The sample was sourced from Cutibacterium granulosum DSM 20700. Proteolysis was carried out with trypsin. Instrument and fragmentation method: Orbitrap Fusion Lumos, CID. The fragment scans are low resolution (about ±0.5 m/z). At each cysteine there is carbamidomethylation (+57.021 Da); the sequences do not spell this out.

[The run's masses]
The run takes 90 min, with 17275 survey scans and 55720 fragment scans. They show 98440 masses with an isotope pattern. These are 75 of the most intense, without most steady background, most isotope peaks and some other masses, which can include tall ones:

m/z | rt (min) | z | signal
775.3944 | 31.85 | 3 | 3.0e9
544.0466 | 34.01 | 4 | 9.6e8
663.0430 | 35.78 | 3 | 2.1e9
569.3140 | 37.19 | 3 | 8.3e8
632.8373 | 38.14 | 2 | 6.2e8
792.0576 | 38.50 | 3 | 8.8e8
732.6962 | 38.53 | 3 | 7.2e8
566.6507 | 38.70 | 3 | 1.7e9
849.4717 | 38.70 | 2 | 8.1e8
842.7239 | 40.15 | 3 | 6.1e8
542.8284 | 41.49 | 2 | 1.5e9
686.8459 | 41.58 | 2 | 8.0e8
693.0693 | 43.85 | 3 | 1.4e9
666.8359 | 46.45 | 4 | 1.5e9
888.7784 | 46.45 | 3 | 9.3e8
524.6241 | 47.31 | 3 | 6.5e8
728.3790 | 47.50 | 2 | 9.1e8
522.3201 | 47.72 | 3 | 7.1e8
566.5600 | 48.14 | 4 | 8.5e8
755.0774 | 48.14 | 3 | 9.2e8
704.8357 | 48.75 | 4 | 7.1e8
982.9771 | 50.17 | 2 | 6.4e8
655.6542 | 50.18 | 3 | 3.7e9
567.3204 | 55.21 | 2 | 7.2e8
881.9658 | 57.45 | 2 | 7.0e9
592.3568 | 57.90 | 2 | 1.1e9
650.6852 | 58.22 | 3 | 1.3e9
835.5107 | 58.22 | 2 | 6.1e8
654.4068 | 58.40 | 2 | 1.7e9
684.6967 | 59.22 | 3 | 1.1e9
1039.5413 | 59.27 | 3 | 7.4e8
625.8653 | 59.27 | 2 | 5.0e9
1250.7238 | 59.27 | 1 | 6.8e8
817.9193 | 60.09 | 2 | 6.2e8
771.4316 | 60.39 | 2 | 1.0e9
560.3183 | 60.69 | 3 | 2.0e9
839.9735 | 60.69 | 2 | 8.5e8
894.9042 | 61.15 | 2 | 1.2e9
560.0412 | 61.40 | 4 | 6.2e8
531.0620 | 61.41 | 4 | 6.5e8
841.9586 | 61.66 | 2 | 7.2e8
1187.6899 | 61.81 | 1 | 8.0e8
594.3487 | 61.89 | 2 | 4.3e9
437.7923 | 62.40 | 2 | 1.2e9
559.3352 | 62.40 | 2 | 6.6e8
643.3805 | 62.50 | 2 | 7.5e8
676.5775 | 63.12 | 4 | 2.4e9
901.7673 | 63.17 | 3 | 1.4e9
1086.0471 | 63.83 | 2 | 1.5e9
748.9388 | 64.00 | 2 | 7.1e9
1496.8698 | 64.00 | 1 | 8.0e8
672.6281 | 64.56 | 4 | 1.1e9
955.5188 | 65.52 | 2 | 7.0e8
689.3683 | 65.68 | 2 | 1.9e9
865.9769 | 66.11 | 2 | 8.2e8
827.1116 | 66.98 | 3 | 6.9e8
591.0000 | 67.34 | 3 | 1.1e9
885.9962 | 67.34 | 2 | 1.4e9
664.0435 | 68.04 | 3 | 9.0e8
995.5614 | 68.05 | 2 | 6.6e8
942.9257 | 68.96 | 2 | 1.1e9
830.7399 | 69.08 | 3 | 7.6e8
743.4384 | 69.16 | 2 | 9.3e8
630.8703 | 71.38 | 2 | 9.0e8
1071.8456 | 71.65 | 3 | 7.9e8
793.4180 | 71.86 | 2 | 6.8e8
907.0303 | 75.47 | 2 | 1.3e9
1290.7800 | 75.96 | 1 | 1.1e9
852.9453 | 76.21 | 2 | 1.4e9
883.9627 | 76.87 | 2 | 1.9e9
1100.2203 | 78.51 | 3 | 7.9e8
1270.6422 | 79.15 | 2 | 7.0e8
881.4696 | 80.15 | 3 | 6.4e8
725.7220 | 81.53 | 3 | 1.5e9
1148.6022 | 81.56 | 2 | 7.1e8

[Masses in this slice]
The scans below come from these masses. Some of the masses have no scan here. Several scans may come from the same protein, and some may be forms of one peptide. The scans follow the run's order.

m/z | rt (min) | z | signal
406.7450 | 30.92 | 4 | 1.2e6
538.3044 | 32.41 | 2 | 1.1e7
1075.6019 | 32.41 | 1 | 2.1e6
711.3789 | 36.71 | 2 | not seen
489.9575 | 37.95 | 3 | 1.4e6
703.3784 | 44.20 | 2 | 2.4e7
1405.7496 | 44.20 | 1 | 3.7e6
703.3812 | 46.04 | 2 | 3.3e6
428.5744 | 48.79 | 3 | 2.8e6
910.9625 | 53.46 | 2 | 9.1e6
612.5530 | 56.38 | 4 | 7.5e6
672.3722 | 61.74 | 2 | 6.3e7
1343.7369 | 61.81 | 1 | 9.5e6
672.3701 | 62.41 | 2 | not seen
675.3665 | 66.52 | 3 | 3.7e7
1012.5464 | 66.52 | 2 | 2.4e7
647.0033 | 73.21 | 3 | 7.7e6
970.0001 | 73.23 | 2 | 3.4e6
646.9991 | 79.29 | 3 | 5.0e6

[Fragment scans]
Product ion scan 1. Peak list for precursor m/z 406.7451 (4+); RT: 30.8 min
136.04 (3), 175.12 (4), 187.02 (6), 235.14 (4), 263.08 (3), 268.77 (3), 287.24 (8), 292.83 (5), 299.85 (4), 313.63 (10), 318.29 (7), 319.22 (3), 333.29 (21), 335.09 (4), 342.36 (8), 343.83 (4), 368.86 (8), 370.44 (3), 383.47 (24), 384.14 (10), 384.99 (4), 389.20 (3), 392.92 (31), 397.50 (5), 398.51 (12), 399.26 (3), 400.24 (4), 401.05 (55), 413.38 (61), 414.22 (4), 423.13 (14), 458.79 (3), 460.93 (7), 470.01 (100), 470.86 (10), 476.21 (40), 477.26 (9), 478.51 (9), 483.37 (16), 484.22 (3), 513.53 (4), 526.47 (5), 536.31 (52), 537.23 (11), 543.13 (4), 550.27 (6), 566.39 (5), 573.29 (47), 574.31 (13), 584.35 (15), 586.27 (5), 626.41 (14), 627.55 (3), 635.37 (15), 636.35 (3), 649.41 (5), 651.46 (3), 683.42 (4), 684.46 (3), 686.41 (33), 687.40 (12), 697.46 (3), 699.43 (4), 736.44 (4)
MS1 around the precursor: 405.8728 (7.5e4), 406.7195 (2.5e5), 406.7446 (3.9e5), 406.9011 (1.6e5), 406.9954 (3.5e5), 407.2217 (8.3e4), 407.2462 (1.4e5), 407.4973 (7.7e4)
Interpreted peaks: 175.12 is y1, 697.46 is y5, 413.38 is y7^2, 470.01 is y8^2, 313.63 is y8^3, 526.47 is y9^2, 476.21 is b4, 573.29 is b5, 287.24 is b5^2, 686.41 is b6, 400.24 is b7^2, 333.29 is a3, 477.26 is b4 13C, 574.31 is b5 13C, 687.40 is b6 13C
Proposed sequence: RGFDPLLGARPLRR
Certainty: 99%
Source protein: NDP-hexose 4-ketoreductase (H641_05250, U1FCJ5)

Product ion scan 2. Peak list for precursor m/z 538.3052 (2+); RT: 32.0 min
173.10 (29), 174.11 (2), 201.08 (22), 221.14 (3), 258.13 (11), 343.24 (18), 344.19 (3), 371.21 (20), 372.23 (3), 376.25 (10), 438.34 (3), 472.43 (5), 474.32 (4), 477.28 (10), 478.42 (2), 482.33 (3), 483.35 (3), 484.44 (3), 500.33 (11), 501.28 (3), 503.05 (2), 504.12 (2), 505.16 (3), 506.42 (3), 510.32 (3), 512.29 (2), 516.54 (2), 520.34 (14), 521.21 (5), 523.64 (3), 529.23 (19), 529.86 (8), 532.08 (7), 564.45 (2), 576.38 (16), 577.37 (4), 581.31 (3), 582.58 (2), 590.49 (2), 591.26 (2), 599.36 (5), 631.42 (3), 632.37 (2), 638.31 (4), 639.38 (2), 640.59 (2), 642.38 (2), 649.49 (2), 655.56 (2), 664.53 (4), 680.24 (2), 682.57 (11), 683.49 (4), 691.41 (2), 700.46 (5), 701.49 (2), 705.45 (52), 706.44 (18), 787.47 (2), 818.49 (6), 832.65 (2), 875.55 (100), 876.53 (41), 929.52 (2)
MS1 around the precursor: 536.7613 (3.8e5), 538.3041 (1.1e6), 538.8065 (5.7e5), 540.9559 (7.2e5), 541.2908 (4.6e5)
Interpreted peaks: 376.25 is y4, 477.28 is y5, 576.38 is y6, 705.45 is y7, 818.49 is y8, 875.55 is y9, 438.34 is y9^2, 201.08 is b2, 258.13 is b3, 371.21 is b4, 500.33 is b5, 599.36 is b6, 700.46 is b7, 787.47 is b8, 929.52 is b10, 482.33 is b5-H2O, 581.31 is b6-H2O, 173.10 is a2, 343.24 is a4, 529.23 is parent-H2O^2, 372.23 is b4 13C, 478.42 is y5 13C, 501.28 is b5 13C, 577.37 is y6 13C, 701.49 is b7 13C, 706.44 is y7 13C, 876.53 is y9 13C
Proposed sequence: SIGIEVTSAAK
Certainty: 99%
Source protein: NDP-hexose 4-ketoreductase (H641_05250, U1FCJ5)

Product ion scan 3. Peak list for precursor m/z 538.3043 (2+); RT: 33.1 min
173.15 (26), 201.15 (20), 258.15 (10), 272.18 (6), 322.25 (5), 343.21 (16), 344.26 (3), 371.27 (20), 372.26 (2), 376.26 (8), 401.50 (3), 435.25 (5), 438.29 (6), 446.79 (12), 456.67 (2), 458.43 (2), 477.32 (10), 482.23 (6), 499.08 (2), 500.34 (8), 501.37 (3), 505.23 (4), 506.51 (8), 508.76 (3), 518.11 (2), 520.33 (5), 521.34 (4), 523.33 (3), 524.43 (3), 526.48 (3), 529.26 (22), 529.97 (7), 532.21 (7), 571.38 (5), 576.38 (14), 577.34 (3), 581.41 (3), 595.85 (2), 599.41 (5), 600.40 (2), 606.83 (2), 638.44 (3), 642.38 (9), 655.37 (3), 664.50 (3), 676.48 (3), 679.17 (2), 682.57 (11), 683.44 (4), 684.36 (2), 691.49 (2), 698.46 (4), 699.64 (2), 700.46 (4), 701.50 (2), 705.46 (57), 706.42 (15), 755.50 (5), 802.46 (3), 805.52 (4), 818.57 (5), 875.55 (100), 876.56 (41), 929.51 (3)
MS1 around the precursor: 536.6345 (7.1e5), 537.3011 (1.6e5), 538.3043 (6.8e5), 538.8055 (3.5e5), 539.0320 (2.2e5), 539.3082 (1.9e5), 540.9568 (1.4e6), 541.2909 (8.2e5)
The same precursor as scan 2. Shared peaks include scan 2's b7, b10, y4, y5, y6, y7, y8 and y9.
Interpreted peaks: 376.26 is y4, 477.32 is y5, 576.38 is y6, 705.46 is y7, 818.57 is y8, 875.55 is y9, 201.15 is b2, 258.15 is b3, 371.27 is b4, 500.34 is b5, 599.41 is b6, 700.46 is b7, 929.51 is b10, 272.18 is y3-NH3, 482.23 is b5-H2O, 581.41 is b6-H2O, 682.57 is b7-H2O, 173.15 is a2, 343.21 is a4, 571.38 is a6, 529.26 is parent-H2O^2, 372.26 is b4 13C, 501.37 is b5 13C, 577.34 is y6 13C, 600.40 is b6 13C, 683.44 is b7-H2O 13C, 701.50 is b7 13C, 706.42 is y7 13C, 876.56 is y9 13C
Proposed sequence: SIGIEVTSAAK
Certainty: 99%
Source protein: NDP-hexose 4-ketoreductase (H641_05250, U1FCJ5)

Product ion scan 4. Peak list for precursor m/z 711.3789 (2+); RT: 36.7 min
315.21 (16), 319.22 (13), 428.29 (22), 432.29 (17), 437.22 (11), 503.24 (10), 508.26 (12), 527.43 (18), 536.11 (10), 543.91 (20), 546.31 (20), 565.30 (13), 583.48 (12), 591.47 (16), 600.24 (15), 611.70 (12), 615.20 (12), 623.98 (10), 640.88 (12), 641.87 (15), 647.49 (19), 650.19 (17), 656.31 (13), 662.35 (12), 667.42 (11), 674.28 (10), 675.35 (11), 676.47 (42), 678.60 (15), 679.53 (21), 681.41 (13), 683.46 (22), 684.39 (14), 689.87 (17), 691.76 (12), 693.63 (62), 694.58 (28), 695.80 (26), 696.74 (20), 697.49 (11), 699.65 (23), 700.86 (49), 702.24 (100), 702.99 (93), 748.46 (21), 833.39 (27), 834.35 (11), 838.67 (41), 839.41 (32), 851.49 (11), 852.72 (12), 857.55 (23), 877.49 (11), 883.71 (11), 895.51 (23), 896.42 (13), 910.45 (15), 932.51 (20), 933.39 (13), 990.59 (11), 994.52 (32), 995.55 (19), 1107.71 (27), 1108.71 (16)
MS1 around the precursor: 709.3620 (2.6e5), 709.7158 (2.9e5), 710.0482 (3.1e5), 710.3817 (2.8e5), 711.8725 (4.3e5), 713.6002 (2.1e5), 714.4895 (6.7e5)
Interpreted peaks: 319.22 is y3, 432.29 is y4, 546.31 is y5, 647.49 is y6, 748.46 is y7, 895.51 is y8, 994.52 is y9, 1107.71 is y10, 315.21 is b3, 428.29 is b4, 527.43 is b5, 990.59 is b9, 877.49 is y8-H2O, 656.31 is b6-H2O, 702.24 is parent-H2O^2, 896.42 is y8 13C, 995.55 is y9 13C, 1108.71 is y10 13C
Proposed sequence: NTVIVM(ox)TTNLGSR
Certainty: 99%
Source protein: NDP-hexose 4-ketoreductase (H641_05250, U1FCJ5)

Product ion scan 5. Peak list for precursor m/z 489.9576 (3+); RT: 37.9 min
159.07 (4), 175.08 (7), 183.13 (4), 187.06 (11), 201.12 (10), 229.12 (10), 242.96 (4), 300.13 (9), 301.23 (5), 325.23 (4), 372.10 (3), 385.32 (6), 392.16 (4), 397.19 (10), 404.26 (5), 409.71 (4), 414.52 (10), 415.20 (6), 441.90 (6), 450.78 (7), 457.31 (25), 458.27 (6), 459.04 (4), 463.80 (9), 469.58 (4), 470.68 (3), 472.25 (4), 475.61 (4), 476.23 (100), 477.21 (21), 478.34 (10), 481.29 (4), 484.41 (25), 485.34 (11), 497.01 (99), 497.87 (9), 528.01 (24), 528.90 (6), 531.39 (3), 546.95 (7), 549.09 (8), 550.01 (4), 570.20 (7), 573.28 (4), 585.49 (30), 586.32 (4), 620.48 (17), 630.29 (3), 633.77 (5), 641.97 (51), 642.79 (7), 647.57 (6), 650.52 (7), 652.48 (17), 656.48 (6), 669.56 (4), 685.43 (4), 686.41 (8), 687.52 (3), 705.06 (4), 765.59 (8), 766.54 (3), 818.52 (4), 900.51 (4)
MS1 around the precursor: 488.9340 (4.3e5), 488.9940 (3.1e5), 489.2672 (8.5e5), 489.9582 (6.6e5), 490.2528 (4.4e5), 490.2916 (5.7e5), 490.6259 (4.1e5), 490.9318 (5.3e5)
Relative to scan 1, the neutral mass is about 156.10 Da lighter. The peaks in common include scan 1's b4, b5, b6 and y1.
Interpreted peaks: 175.08 is y1, 385.32 is y3, 669.56 is y6, 497.01 is y9^2, 656.48 is y12^2, 476.23 is b4, 573.28 is b5, 686.41 is b6, 652.48 is y6-NH3, 477.21 is b4 13C, 687.52 is b6 13C
Proposed sequence: RGFDPLLGARPLR
Certainty: 99%
Source protein: NDP-hexose 4-ketoreductase (H641_05250, U1FCJ5)

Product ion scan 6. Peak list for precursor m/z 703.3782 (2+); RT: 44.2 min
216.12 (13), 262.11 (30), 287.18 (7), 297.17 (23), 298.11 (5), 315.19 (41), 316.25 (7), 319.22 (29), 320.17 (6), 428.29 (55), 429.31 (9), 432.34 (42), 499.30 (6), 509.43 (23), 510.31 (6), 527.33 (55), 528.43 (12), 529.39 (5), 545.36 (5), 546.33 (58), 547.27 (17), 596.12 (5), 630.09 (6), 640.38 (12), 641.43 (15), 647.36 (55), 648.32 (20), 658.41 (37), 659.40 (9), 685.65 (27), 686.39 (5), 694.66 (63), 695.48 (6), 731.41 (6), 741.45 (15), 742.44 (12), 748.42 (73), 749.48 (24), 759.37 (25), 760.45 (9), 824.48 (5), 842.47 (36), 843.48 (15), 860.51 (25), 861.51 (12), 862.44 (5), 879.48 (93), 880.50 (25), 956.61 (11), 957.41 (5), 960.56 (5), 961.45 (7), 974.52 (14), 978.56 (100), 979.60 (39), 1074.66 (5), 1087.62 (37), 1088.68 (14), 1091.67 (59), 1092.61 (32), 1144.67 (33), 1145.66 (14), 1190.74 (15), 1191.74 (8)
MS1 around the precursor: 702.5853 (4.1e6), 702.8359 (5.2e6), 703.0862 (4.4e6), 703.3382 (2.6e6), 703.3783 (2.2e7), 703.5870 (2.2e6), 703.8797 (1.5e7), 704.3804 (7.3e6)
Against scan 4, this peptide measures about 16.00 Da lighter. Shared peaks include that scan's b3, b4, b5, y3, y4, y5, y6 and y7. Moved by the same mass: that scan's b9 to 974.52, y8 to 879.48, y9 to 978.56, y10 to 1091.67.
Interpreted peaks: 262.11 is y2, 319.22 is y3, 432.34 is y4, 546.33 is y5, 647.36 is y6, 748.42 is y7, 879.48 is y8, 978.56 is y9, 1091.67 is y10, 1190.74 is y11, 596.12 is y11^2, 216.12 is b2, 315.19 is b3, 428.29 is b4, 527.33 is b5, 658.41 is b6, 759.37 is b7, 860.51 is b8, 974.52 is b9, 1087.62 is b10, 1144.67 is b11, 960.56 is y9-H2O, 961.45 is y9-NH3, 1074.66 is y10-NH3, 297.17 is b3-H2O, 509.43 is b5-H2O, 640.38 is b6-H2O, 641.43 is b6-NH3, 741.45 is b7-H2O, 842.47 is b8-H2O, 956.61 is b9-H2O, 287.18 is a3, 499.30 is a5, 694.66 is parent-H2O^2, 429.31 is b4 13C, 528.43 is b5 13C, 547.27 is y5 13C, 648.32 is y6 13C, 659.40 is b6 13C, 749.48 is y7 13C, 760.45 is b7 13C, 880.50 is y8 13C, 979.60 is y9 13C, 1088.68 is b10 13C, 1092.61 is y10 13C, 1145.66 is b11 13C, 1191.74 is y11 13C
Proposed sequence: NTVIVMTTNLGSR
Certainty: 99%
Source protein: NDP-hexose 4-ketoreductase (H641_05250, U1FCJ5)

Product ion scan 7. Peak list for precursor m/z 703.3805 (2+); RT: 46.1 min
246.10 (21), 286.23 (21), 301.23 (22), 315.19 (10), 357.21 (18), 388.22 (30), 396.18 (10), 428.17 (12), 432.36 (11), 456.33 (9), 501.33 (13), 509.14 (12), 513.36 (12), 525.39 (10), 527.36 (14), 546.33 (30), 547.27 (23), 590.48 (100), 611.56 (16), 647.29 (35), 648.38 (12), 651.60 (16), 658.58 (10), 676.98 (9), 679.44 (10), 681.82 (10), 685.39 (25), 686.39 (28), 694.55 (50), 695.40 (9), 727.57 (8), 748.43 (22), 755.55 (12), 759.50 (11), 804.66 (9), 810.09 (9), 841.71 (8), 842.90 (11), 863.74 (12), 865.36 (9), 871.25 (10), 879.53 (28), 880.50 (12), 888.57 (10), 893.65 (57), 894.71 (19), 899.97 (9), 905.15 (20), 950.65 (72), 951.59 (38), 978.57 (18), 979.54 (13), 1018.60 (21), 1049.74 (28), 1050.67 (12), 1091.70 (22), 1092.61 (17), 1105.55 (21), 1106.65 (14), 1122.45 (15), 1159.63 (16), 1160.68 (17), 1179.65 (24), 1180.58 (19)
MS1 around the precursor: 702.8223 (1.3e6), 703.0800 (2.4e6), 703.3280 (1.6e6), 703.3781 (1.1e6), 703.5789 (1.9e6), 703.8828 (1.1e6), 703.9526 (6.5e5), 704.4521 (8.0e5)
The same precursor as scan 6, but 2 min later. The peaks in common include scan 6's b7, y4, y5, y6, y7, y8, y9 and y10.
Interpreted peaks: 432.36 is y4, 546.33 is y5, 647.29 is y6, 748.43 is y7, 879.53 is y8, 978.57 is y9, 1091.70 is y10, 315.19 is b3, 428.17 is b4, 527.36 is b5, 658.58 is b6, 759.50 is b7, 301.23 is y3-H2O, 694.55 is parent-H2O^2, 648.38 is y6 13C, 880.50 is y8 13C, 979.54 is y9 13C, 1092.61 is y10 13C
Proposed sequence: NTVIVMTTNLGSR
Certainty: 99%
Source protein: NDP-hexose 4-ketoreductase (H641_05250, U1FCJ5)

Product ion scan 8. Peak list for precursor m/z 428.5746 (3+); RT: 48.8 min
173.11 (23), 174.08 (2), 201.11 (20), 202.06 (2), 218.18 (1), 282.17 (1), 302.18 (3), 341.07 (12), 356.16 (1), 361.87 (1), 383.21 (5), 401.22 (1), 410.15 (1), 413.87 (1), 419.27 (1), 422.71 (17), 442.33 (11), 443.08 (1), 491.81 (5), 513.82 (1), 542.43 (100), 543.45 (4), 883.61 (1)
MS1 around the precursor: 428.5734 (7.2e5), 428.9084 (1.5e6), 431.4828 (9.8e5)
Interpreted peaks: nothing assigned
Proposed sequence: no confident match

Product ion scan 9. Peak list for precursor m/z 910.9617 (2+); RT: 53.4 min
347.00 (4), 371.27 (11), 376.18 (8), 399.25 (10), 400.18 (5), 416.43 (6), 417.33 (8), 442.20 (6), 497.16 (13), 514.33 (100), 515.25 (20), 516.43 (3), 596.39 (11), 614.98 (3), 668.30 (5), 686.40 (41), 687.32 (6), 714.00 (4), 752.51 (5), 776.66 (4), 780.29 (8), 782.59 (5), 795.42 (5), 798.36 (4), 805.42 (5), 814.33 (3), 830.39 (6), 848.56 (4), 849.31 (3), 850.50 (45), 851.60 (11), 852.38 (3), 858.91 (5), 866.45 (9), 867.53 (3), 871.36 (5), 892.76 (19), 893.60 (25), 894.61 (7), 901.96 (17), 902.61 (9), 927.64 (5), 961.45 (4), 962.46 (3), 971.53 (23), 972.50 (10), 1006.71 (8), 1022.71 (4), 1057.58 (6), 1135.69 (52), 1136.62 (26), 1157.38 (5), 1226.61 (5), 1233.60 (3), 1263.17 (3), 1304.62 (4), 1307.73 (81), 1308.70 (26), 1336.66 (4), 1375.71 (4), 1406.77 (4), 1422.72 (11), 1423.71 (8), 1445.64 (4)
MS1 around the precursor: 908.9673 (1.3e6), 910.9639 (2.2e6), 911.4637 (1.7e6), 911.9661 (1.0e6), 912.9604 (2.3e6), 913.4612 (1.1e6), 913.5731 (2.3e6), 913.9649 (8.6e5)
Interpreted peaks: nothing assigned
Proposed sequence: no peptide assigned

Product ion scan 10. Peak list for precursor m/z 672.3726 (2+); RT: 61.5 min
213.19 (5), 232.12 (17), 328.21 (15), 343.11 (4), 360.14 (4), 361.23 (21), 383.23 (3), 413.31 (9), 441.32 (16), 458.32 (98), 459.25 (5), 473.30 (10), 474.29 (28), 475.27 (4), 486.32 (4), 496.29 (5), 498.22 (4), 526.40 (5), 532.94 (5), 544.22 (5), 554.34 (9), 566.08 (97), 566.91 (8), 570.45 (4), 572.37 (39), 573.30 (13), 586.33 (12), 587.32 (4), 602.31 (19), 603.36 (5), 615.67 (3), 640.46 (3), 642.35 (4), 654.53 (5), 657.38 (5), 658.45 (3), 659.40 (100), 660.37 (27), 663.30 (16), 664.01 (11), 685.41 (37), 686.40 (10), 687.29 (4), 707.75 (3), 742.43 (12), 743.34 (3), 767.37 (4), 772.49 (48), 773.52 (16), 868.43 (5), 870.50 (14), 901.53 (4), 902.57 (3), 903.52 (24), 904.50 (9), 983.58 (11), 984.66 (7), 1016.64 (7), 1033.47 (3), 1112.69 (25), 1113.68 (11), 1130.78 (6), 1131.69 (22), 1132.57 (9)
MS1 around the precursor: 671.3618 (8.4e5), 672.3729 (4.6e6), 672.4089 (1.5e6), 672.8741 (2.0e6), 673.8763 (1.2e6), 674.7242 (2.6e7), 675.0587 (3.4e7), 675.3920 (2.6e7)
Interpreted peaks: 232.12 is y2, 361.23 is y3, 474.29 is y4, 602.31 is y5, 659.40 is y6, 772.49 is y7, 903.52 is y8, 1016.64 is y9, 1131.69 is y10, 566.08 is y10^2, 213.19 is b2, 328.21 is b3, 441.32 is b4, 572.37 is b5, 685.41 is b6, 742.43 is b7, 870.50 is b8, 983.58 is b9, 1112.69 is b10, 343.11 is y3-H2O, 642.35 is y6-NH3, 554.34 is b5-H2O, 413.31 is a4, 663.30 is parent-H2O^2, 475.27 is y4 13C, 573.30 is b5 13C, 603.36 is y5 13C, 660.37 is y6 13C, 686.40 is b6 13C, 743.34 is b7 13C, 773.52 is y7 13C, 904.50 is y8 13C, 984.66 is b9 13C, 1113.68 is b10 13C, 1132.57 is y10 13C
Proposed sequence: IVDLMIGQLEGR
Certainty: 99%
Source protein: NDP-hexose 4-ketoreductase (H641_05250, U1FCJ5)

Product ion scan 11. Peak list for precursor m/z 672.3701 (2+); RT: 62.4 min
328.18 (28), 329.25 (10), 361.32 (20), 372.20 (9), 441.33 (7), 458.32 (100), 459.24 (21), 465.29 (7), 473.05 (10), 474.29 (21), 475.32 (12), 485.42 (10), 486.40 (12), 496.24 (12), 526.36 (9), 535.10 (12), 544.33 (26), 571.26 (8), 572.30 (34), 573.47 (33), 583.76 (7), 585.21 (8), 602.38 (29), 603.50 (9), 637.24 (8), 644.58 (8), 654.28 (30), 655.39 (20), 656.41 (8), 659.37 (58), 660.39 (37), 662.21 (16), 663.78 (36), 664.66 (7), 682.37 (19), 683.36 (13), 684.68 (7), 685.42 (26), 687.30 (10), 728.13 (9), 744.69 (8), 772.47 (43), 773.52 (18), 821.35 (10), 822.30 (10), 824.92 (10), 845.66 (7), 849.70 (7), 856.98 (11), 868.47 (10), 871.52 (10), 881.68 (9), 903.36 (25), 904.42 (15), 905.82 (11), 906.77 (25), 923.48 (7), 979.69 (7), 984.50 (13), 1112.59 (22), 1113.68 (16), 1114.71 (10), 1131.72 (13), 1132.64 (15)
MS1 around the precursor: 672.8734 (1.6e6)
The same precursor as scan 10. Recurring here: that scan's b10, y3, y4, y5, y6, y7, y8 and y10.
Interpreted peaks: 361.32 is y3, 474.29 is y4, 602.38 is y5, 659.37 is y6, 772.47 is y7, 903.36 is y8, 1131.72 is y10, 328.18 is b3, 441.33 is b4, 572.30 is b5, 685.42 is b6, 1112.59 is b10, 544.33 is a5, 663.78 is parent-H2O^2, 603.50 is y5 13C, 773.52 is y7 13C, 904.42 is y8 13C, 1113.68 is b10 13C
Proposed sequence: IVDLMIGQLEGR
Certainty: 99%
Source protein: NDP-hexose 4-ketoreductase (H641_05250, U1FCJ5)

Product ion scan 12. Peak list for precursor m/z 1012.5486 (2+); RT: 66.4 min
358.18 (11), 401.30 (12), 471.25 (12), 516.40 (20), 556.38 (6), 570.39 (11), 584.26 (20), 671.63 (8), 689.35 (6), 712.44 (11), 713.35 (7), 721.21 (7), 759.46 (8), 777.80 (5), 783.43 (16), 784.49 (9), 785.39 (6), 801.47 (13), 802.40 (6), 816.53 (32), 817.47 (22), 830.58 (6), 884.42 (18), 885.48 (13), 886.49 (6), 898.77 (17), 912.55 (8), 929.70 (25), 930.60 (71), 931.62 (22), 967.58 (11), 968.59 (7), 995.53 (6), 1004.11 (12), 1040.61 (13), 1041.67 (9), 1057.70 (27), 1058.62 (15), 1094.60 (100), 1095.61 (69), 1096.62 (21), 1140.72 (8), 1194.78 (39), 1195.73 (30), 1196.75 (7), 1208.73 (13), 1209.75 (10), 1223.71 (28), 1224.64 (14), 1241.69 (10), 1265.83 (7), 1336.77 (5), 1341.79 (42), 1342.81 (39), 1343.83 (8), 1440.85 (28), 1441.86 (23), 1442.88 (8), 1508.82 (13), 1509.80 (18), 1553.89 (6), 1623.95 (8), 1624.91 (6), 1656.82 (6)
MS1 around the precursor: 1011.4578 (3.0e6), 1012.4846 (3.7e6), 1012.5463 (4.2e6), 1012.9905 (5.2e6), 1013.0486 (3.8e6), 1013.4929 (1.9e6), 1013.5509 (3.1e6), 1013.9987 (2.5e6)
Interpreted peaks: 401.30 is y3, 516.40 is y4, 759.46 is y6, 816.53 is y7, 929.70 is y8, 1057.70 is y9, 1194.78 is y10, 1341.79 is y11, 671.63 is y11^2, 1440.85 is y12, 721.21 is y12^2, 1553.89 is y13, 777.80 is y13^2, 898.77 is y15^2, 358.18 is b3, 471.25 is b4, 830.58 is b7, 967.58 is b8, 1208.73 is b10, 1265.83 is b11, 1508.82 is b13, 1623.95 is b14, 912.55 is y8-NH3, 1040.61 is y9-NH3, 556.38 is a5, 968.59 is b8 13C, 1041.67 is y9-NH3 13C, 1058.62 is y9 13C, 1195.73 is y10 13C, 1209.75 is b10 13C, 1342.81 is y11 13C, 1441.86 is y12 13C, 1624.91 is b14 13C
Proposed sequence: LDEIIVFHQLGQDDILR
Certainty: 99%
Source protein: NDP-hexose 4-ketoreductase (H641_05250, U1FCJ5)

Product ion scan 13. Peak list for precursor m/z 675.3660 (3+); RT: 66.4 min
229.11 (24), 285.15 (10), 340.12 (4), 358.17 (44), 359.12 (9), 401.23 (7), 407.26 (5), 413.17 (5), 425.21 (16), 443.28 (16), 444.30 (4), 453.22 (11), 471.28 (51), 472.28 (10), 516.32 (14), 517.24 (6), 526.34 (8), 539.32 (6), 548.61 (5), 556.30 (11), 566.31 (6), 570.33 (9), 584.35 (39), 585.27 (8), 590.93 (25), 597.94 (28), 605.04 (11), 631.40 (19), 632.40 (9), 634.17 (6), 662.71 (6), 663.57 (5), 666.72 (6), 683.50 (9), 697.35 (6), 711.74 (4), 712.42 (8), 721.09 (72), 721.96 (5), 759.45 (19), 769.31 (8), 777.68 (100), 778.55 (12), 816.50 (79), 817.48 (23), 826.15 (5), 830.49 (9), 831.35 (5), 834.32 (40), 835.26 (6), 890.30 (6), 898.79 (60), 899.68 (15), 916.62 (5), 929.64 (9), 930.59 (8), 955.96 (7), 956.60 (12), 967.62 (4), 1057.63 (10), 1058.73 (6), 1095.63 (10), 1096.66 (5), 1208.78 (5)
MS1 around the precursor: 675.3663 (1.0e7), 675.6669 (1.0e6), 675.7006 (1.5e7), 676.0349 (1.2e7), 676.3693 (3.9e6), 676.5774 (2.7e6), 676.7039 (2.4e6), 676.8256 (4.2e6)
The same neutral mass as scan 12, at another charge and at about the same time. The peaks in common include that scan's y4, y6, y7, y8, y9, y12^2, y13^2 and y15^2.
Interpreted peaks: 401.23 is y3, 516.32 is y4, 631.40 is y5, 759.45 is y6, 816.50 is y7, 929.64 is y8, 1057.63 is y9, 597.94 is y10^2, 721.09 is y12^2, 777.68 is y13^2, 834.32 is y14^2, 898.79 is y15^2, 955.96 is y16^2, 229.11 is b2, 358.17 is b3, 471.28 is b4, 584.35 is b5, 683.50 is b6, 830.49 is b7, 967.62 is b8, 1095.63 is b9, 548.61 is b9^2, 1208.78 is b10, 605.04 is b10^2, 697.35 is b12^2, 340.12 is b3-H2O, 453.22 is b4-H2O, 566.31 is b5-H2O, 539.32 is b9-H2O^2, 916.62 is b16-H2O^2, 443.28 is a4, 556.30 is y14^3 or a5, 359.12 is b3 13C, 472.28 is b4 13C, 517.24 is y4 13C, 585.27 is b5 13C, 632.40 is y5 13C, 817.48 is y7 13C, 831.35 is b7 13C, 1058.73 is y9 13C, 1096.66 is b9 13C
Proposed sequence: LDEIIVFHQLGQDDILR
Certainty: 99%
Source protein: NDP-hexose 4-ketoreductase (H641_05250, U1FCJ5)

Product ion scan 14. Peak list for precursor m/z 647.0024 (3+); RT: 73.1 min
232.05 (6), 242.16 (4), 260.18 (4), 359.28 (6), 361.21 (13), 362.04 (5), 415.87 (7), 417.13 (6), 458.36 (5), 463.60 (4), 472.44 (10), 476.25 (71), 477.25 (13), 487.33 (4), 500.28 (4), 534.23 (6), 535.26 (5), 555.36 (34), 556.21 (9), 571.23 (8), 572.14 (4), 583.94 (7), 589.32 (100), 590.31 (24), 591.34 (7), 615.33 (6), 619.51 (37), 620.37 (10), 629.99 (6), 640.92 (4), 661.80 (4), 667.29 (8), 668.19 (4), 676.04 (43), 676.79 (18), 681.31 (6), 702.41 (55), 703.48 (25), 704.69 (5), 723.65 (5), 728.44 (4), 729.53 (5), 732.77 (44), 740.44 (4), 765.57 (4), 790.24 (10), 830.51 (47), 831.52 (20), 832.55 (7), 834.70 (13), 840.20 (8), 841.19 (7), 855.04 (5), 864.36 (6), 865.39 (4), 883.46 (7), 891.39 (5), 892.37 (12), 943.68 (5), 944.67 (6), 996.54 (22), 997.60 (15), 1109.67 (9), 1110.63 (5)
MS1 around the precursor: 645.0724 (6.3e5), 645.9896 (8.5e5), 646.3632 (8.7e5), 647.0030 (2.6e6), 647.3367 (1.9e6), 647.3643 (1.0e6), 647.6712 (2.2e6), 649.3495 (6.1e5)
Interpreted peaks: 361.21 is y3, 476.25 is y4, 589.32 is y5, 702.41 is y6, 830.51 is y7, 415.87 is y7^2, 943.68 is y8, 472.44 is y8^2, 629.99 is y11^2, 534.23 is b5, 681.31 is b6, 883.46 is b8, 996.54 is b9, 1109.67 is b10, 555.36 is b10^2, 619.51 is b11^2, 676.04 is b12^2, 732.77 is b13^2, 790.24 is b14^2, 571.23 is y5-H2O, 667.29 is b12-H2O^2 or b12-NH3^2, 477.25 is y4 13C, 572.14 is y5-H2O 13C, 590.31 is y5 13C, 831.52 is y7 13C, 997.60 is b9 13C, 1110.63 is b10 13C
Proposed sequence: AHPDIFN(deam)SLLQILDEGR
Certainty: 95%
Source protein: NDP-hexose 4-ketoreductase (H641_05250, U1FCJ5)

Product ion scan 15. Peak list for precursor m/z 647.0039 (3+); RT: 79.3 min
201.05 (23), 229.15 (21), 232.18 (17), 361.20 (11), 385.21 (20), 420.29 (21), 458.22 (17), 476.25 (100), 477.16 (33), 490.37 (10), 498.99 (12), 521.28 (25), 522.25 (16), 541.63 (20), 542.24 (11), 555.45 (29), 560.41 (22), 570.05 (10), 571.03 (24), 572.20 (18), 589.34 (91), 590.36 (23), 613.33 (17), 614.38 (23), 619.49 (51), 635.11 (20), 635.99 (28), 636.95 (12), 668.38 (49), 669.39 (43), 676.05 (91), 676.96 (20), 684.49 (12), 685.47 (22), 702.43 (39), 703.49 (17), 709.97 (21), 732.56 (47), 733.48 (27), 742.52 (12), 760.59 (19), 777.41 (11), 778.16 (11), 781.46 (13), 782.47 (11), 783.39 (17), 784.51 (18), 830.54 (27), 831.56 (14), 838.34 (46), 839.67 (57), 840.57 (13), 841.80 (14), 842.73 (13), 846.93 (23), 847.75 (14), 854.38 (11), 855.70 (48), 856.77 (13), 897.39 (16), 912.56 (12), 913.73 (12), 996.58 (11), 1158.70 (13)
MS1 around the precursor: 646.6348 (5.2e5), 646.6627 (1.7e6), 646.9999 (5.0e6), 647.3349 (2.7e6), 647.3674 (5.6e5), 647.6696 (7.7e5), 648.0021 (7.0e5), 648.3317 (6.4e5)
The same precursor as scan 14, but 6 min later. Recurring here: scan 14's b11^2, b12^2, b13^2, y3, y4, y5, y6 and y7.
Interpreted peaks: 232.18 is y2, 361.20 is y3, 476.25 is y4, 589.34 is y5, 702.43 is y6, 830.54 is y7, 996.58 is b9, 498.99 is b9^2, 555.45 is b10^2, 619.49 is b11^2, 676.05 is b12^2, 732.56 is b13^2, 854.38 is b15^2, 458.22 is y4-H2O, 684.49 is y6-H2O, 685.47 is y6-NH3, 477.16 is y4 13C, 590.36 is y5 13C, 831.56 is y7 13C
Proposed sequence: AHPDIFN(deam)SLLQILDEGR
Certainty: 90%
Source protein: NDP-hexose 4-ketoreductase (H641_05250, U1FCJ5)

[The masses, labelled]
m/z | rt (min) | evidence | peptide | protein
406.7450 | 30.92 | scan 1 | RGFDPLLGARPLRR | NDP-hexose 4-ketoreductase (U1FCJ5)
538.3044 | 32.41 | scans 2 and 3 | SIGIEVTSAAK | NDP-hexose 4-ketoreductase (U1FCJ5)
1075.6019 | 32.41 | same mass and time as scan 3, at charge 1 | SIGIEVTSAAK | NDP-hexose 4-ketoreductase (U1FCJ5)
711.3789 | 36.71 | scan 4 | NTVIVM(ox)TTNLGSR | NDP-hexose 4-ketoreductase (U1FCJ5)
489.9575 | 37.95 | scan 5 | RGFDPLLGARPLR | NDP-hexose 4-ketoreductase (U1FCJ5)
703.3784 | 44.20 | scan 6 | NTVIVMTTNLGSR | NDP-hexose 4-ketoreductase (U1FCJ5)
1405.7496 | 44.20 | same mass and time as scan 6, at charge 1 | NTVIVMTTNLGSR | NDP-hexose 4-ketoreductase (U1FCJ5)
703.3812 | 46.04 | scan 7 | NTVIVMTTNLGSR | NDP-hexose 4-ketoreductase (U1FCJ5)
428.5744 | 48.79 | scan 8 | not assigned | -
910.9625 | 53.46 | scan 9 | not assigned | -
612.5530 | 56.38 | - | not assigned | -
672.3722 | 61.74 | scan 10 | IVDLMIGQLEGR | NDP-hexose 4-ketoreductase (U1FCJ5)
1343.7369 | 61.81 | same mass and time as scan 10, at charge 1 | IVDLMIGQLEGR | NDP-hexose 4-ketoreductase (U1FCJ5)
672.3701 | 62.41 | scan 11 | IVDLMIGQLEGR | NDP-hexose 4-ketoreductase (U1FCJ5)
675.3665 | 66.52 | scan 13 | LDEIIVFHQLGQDDILR | NDP-hexose 4-ketoreductase (U1FCJ5)
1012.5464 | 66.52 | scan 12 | LDEIIVFHQLGQDDILR | NDP-hexose 4-ketoreductase (U1FCJ5)
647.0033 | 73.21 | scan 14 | AHPDIFN(deam)SLLQILDEGR | NDP-hexose 4-ketoreductase (U1FCJ5)
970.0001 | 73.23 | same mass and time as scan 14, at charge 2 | AHPDIFN(deam)SLLQILDEGR | NDP-hexose 4-ketoreductase (U1FCJ5)
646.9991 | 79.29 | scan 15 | AHPDIFN(deam)SLLQILDEGR | NDP-hexose 4-ketoreductase (U1FCJ5)

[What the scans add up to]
- Scans 1, 2, 3, 4, 5, 6, 7, 10, 11, 12, 13, 14 and 15: 7 peptides of NDP-hexose 4-ketoreductase (H641_05250, U1FCJ5). These scans cover residues 627-643, 656-668, 711-739, 744-754 and 760-773 of its 842 residues.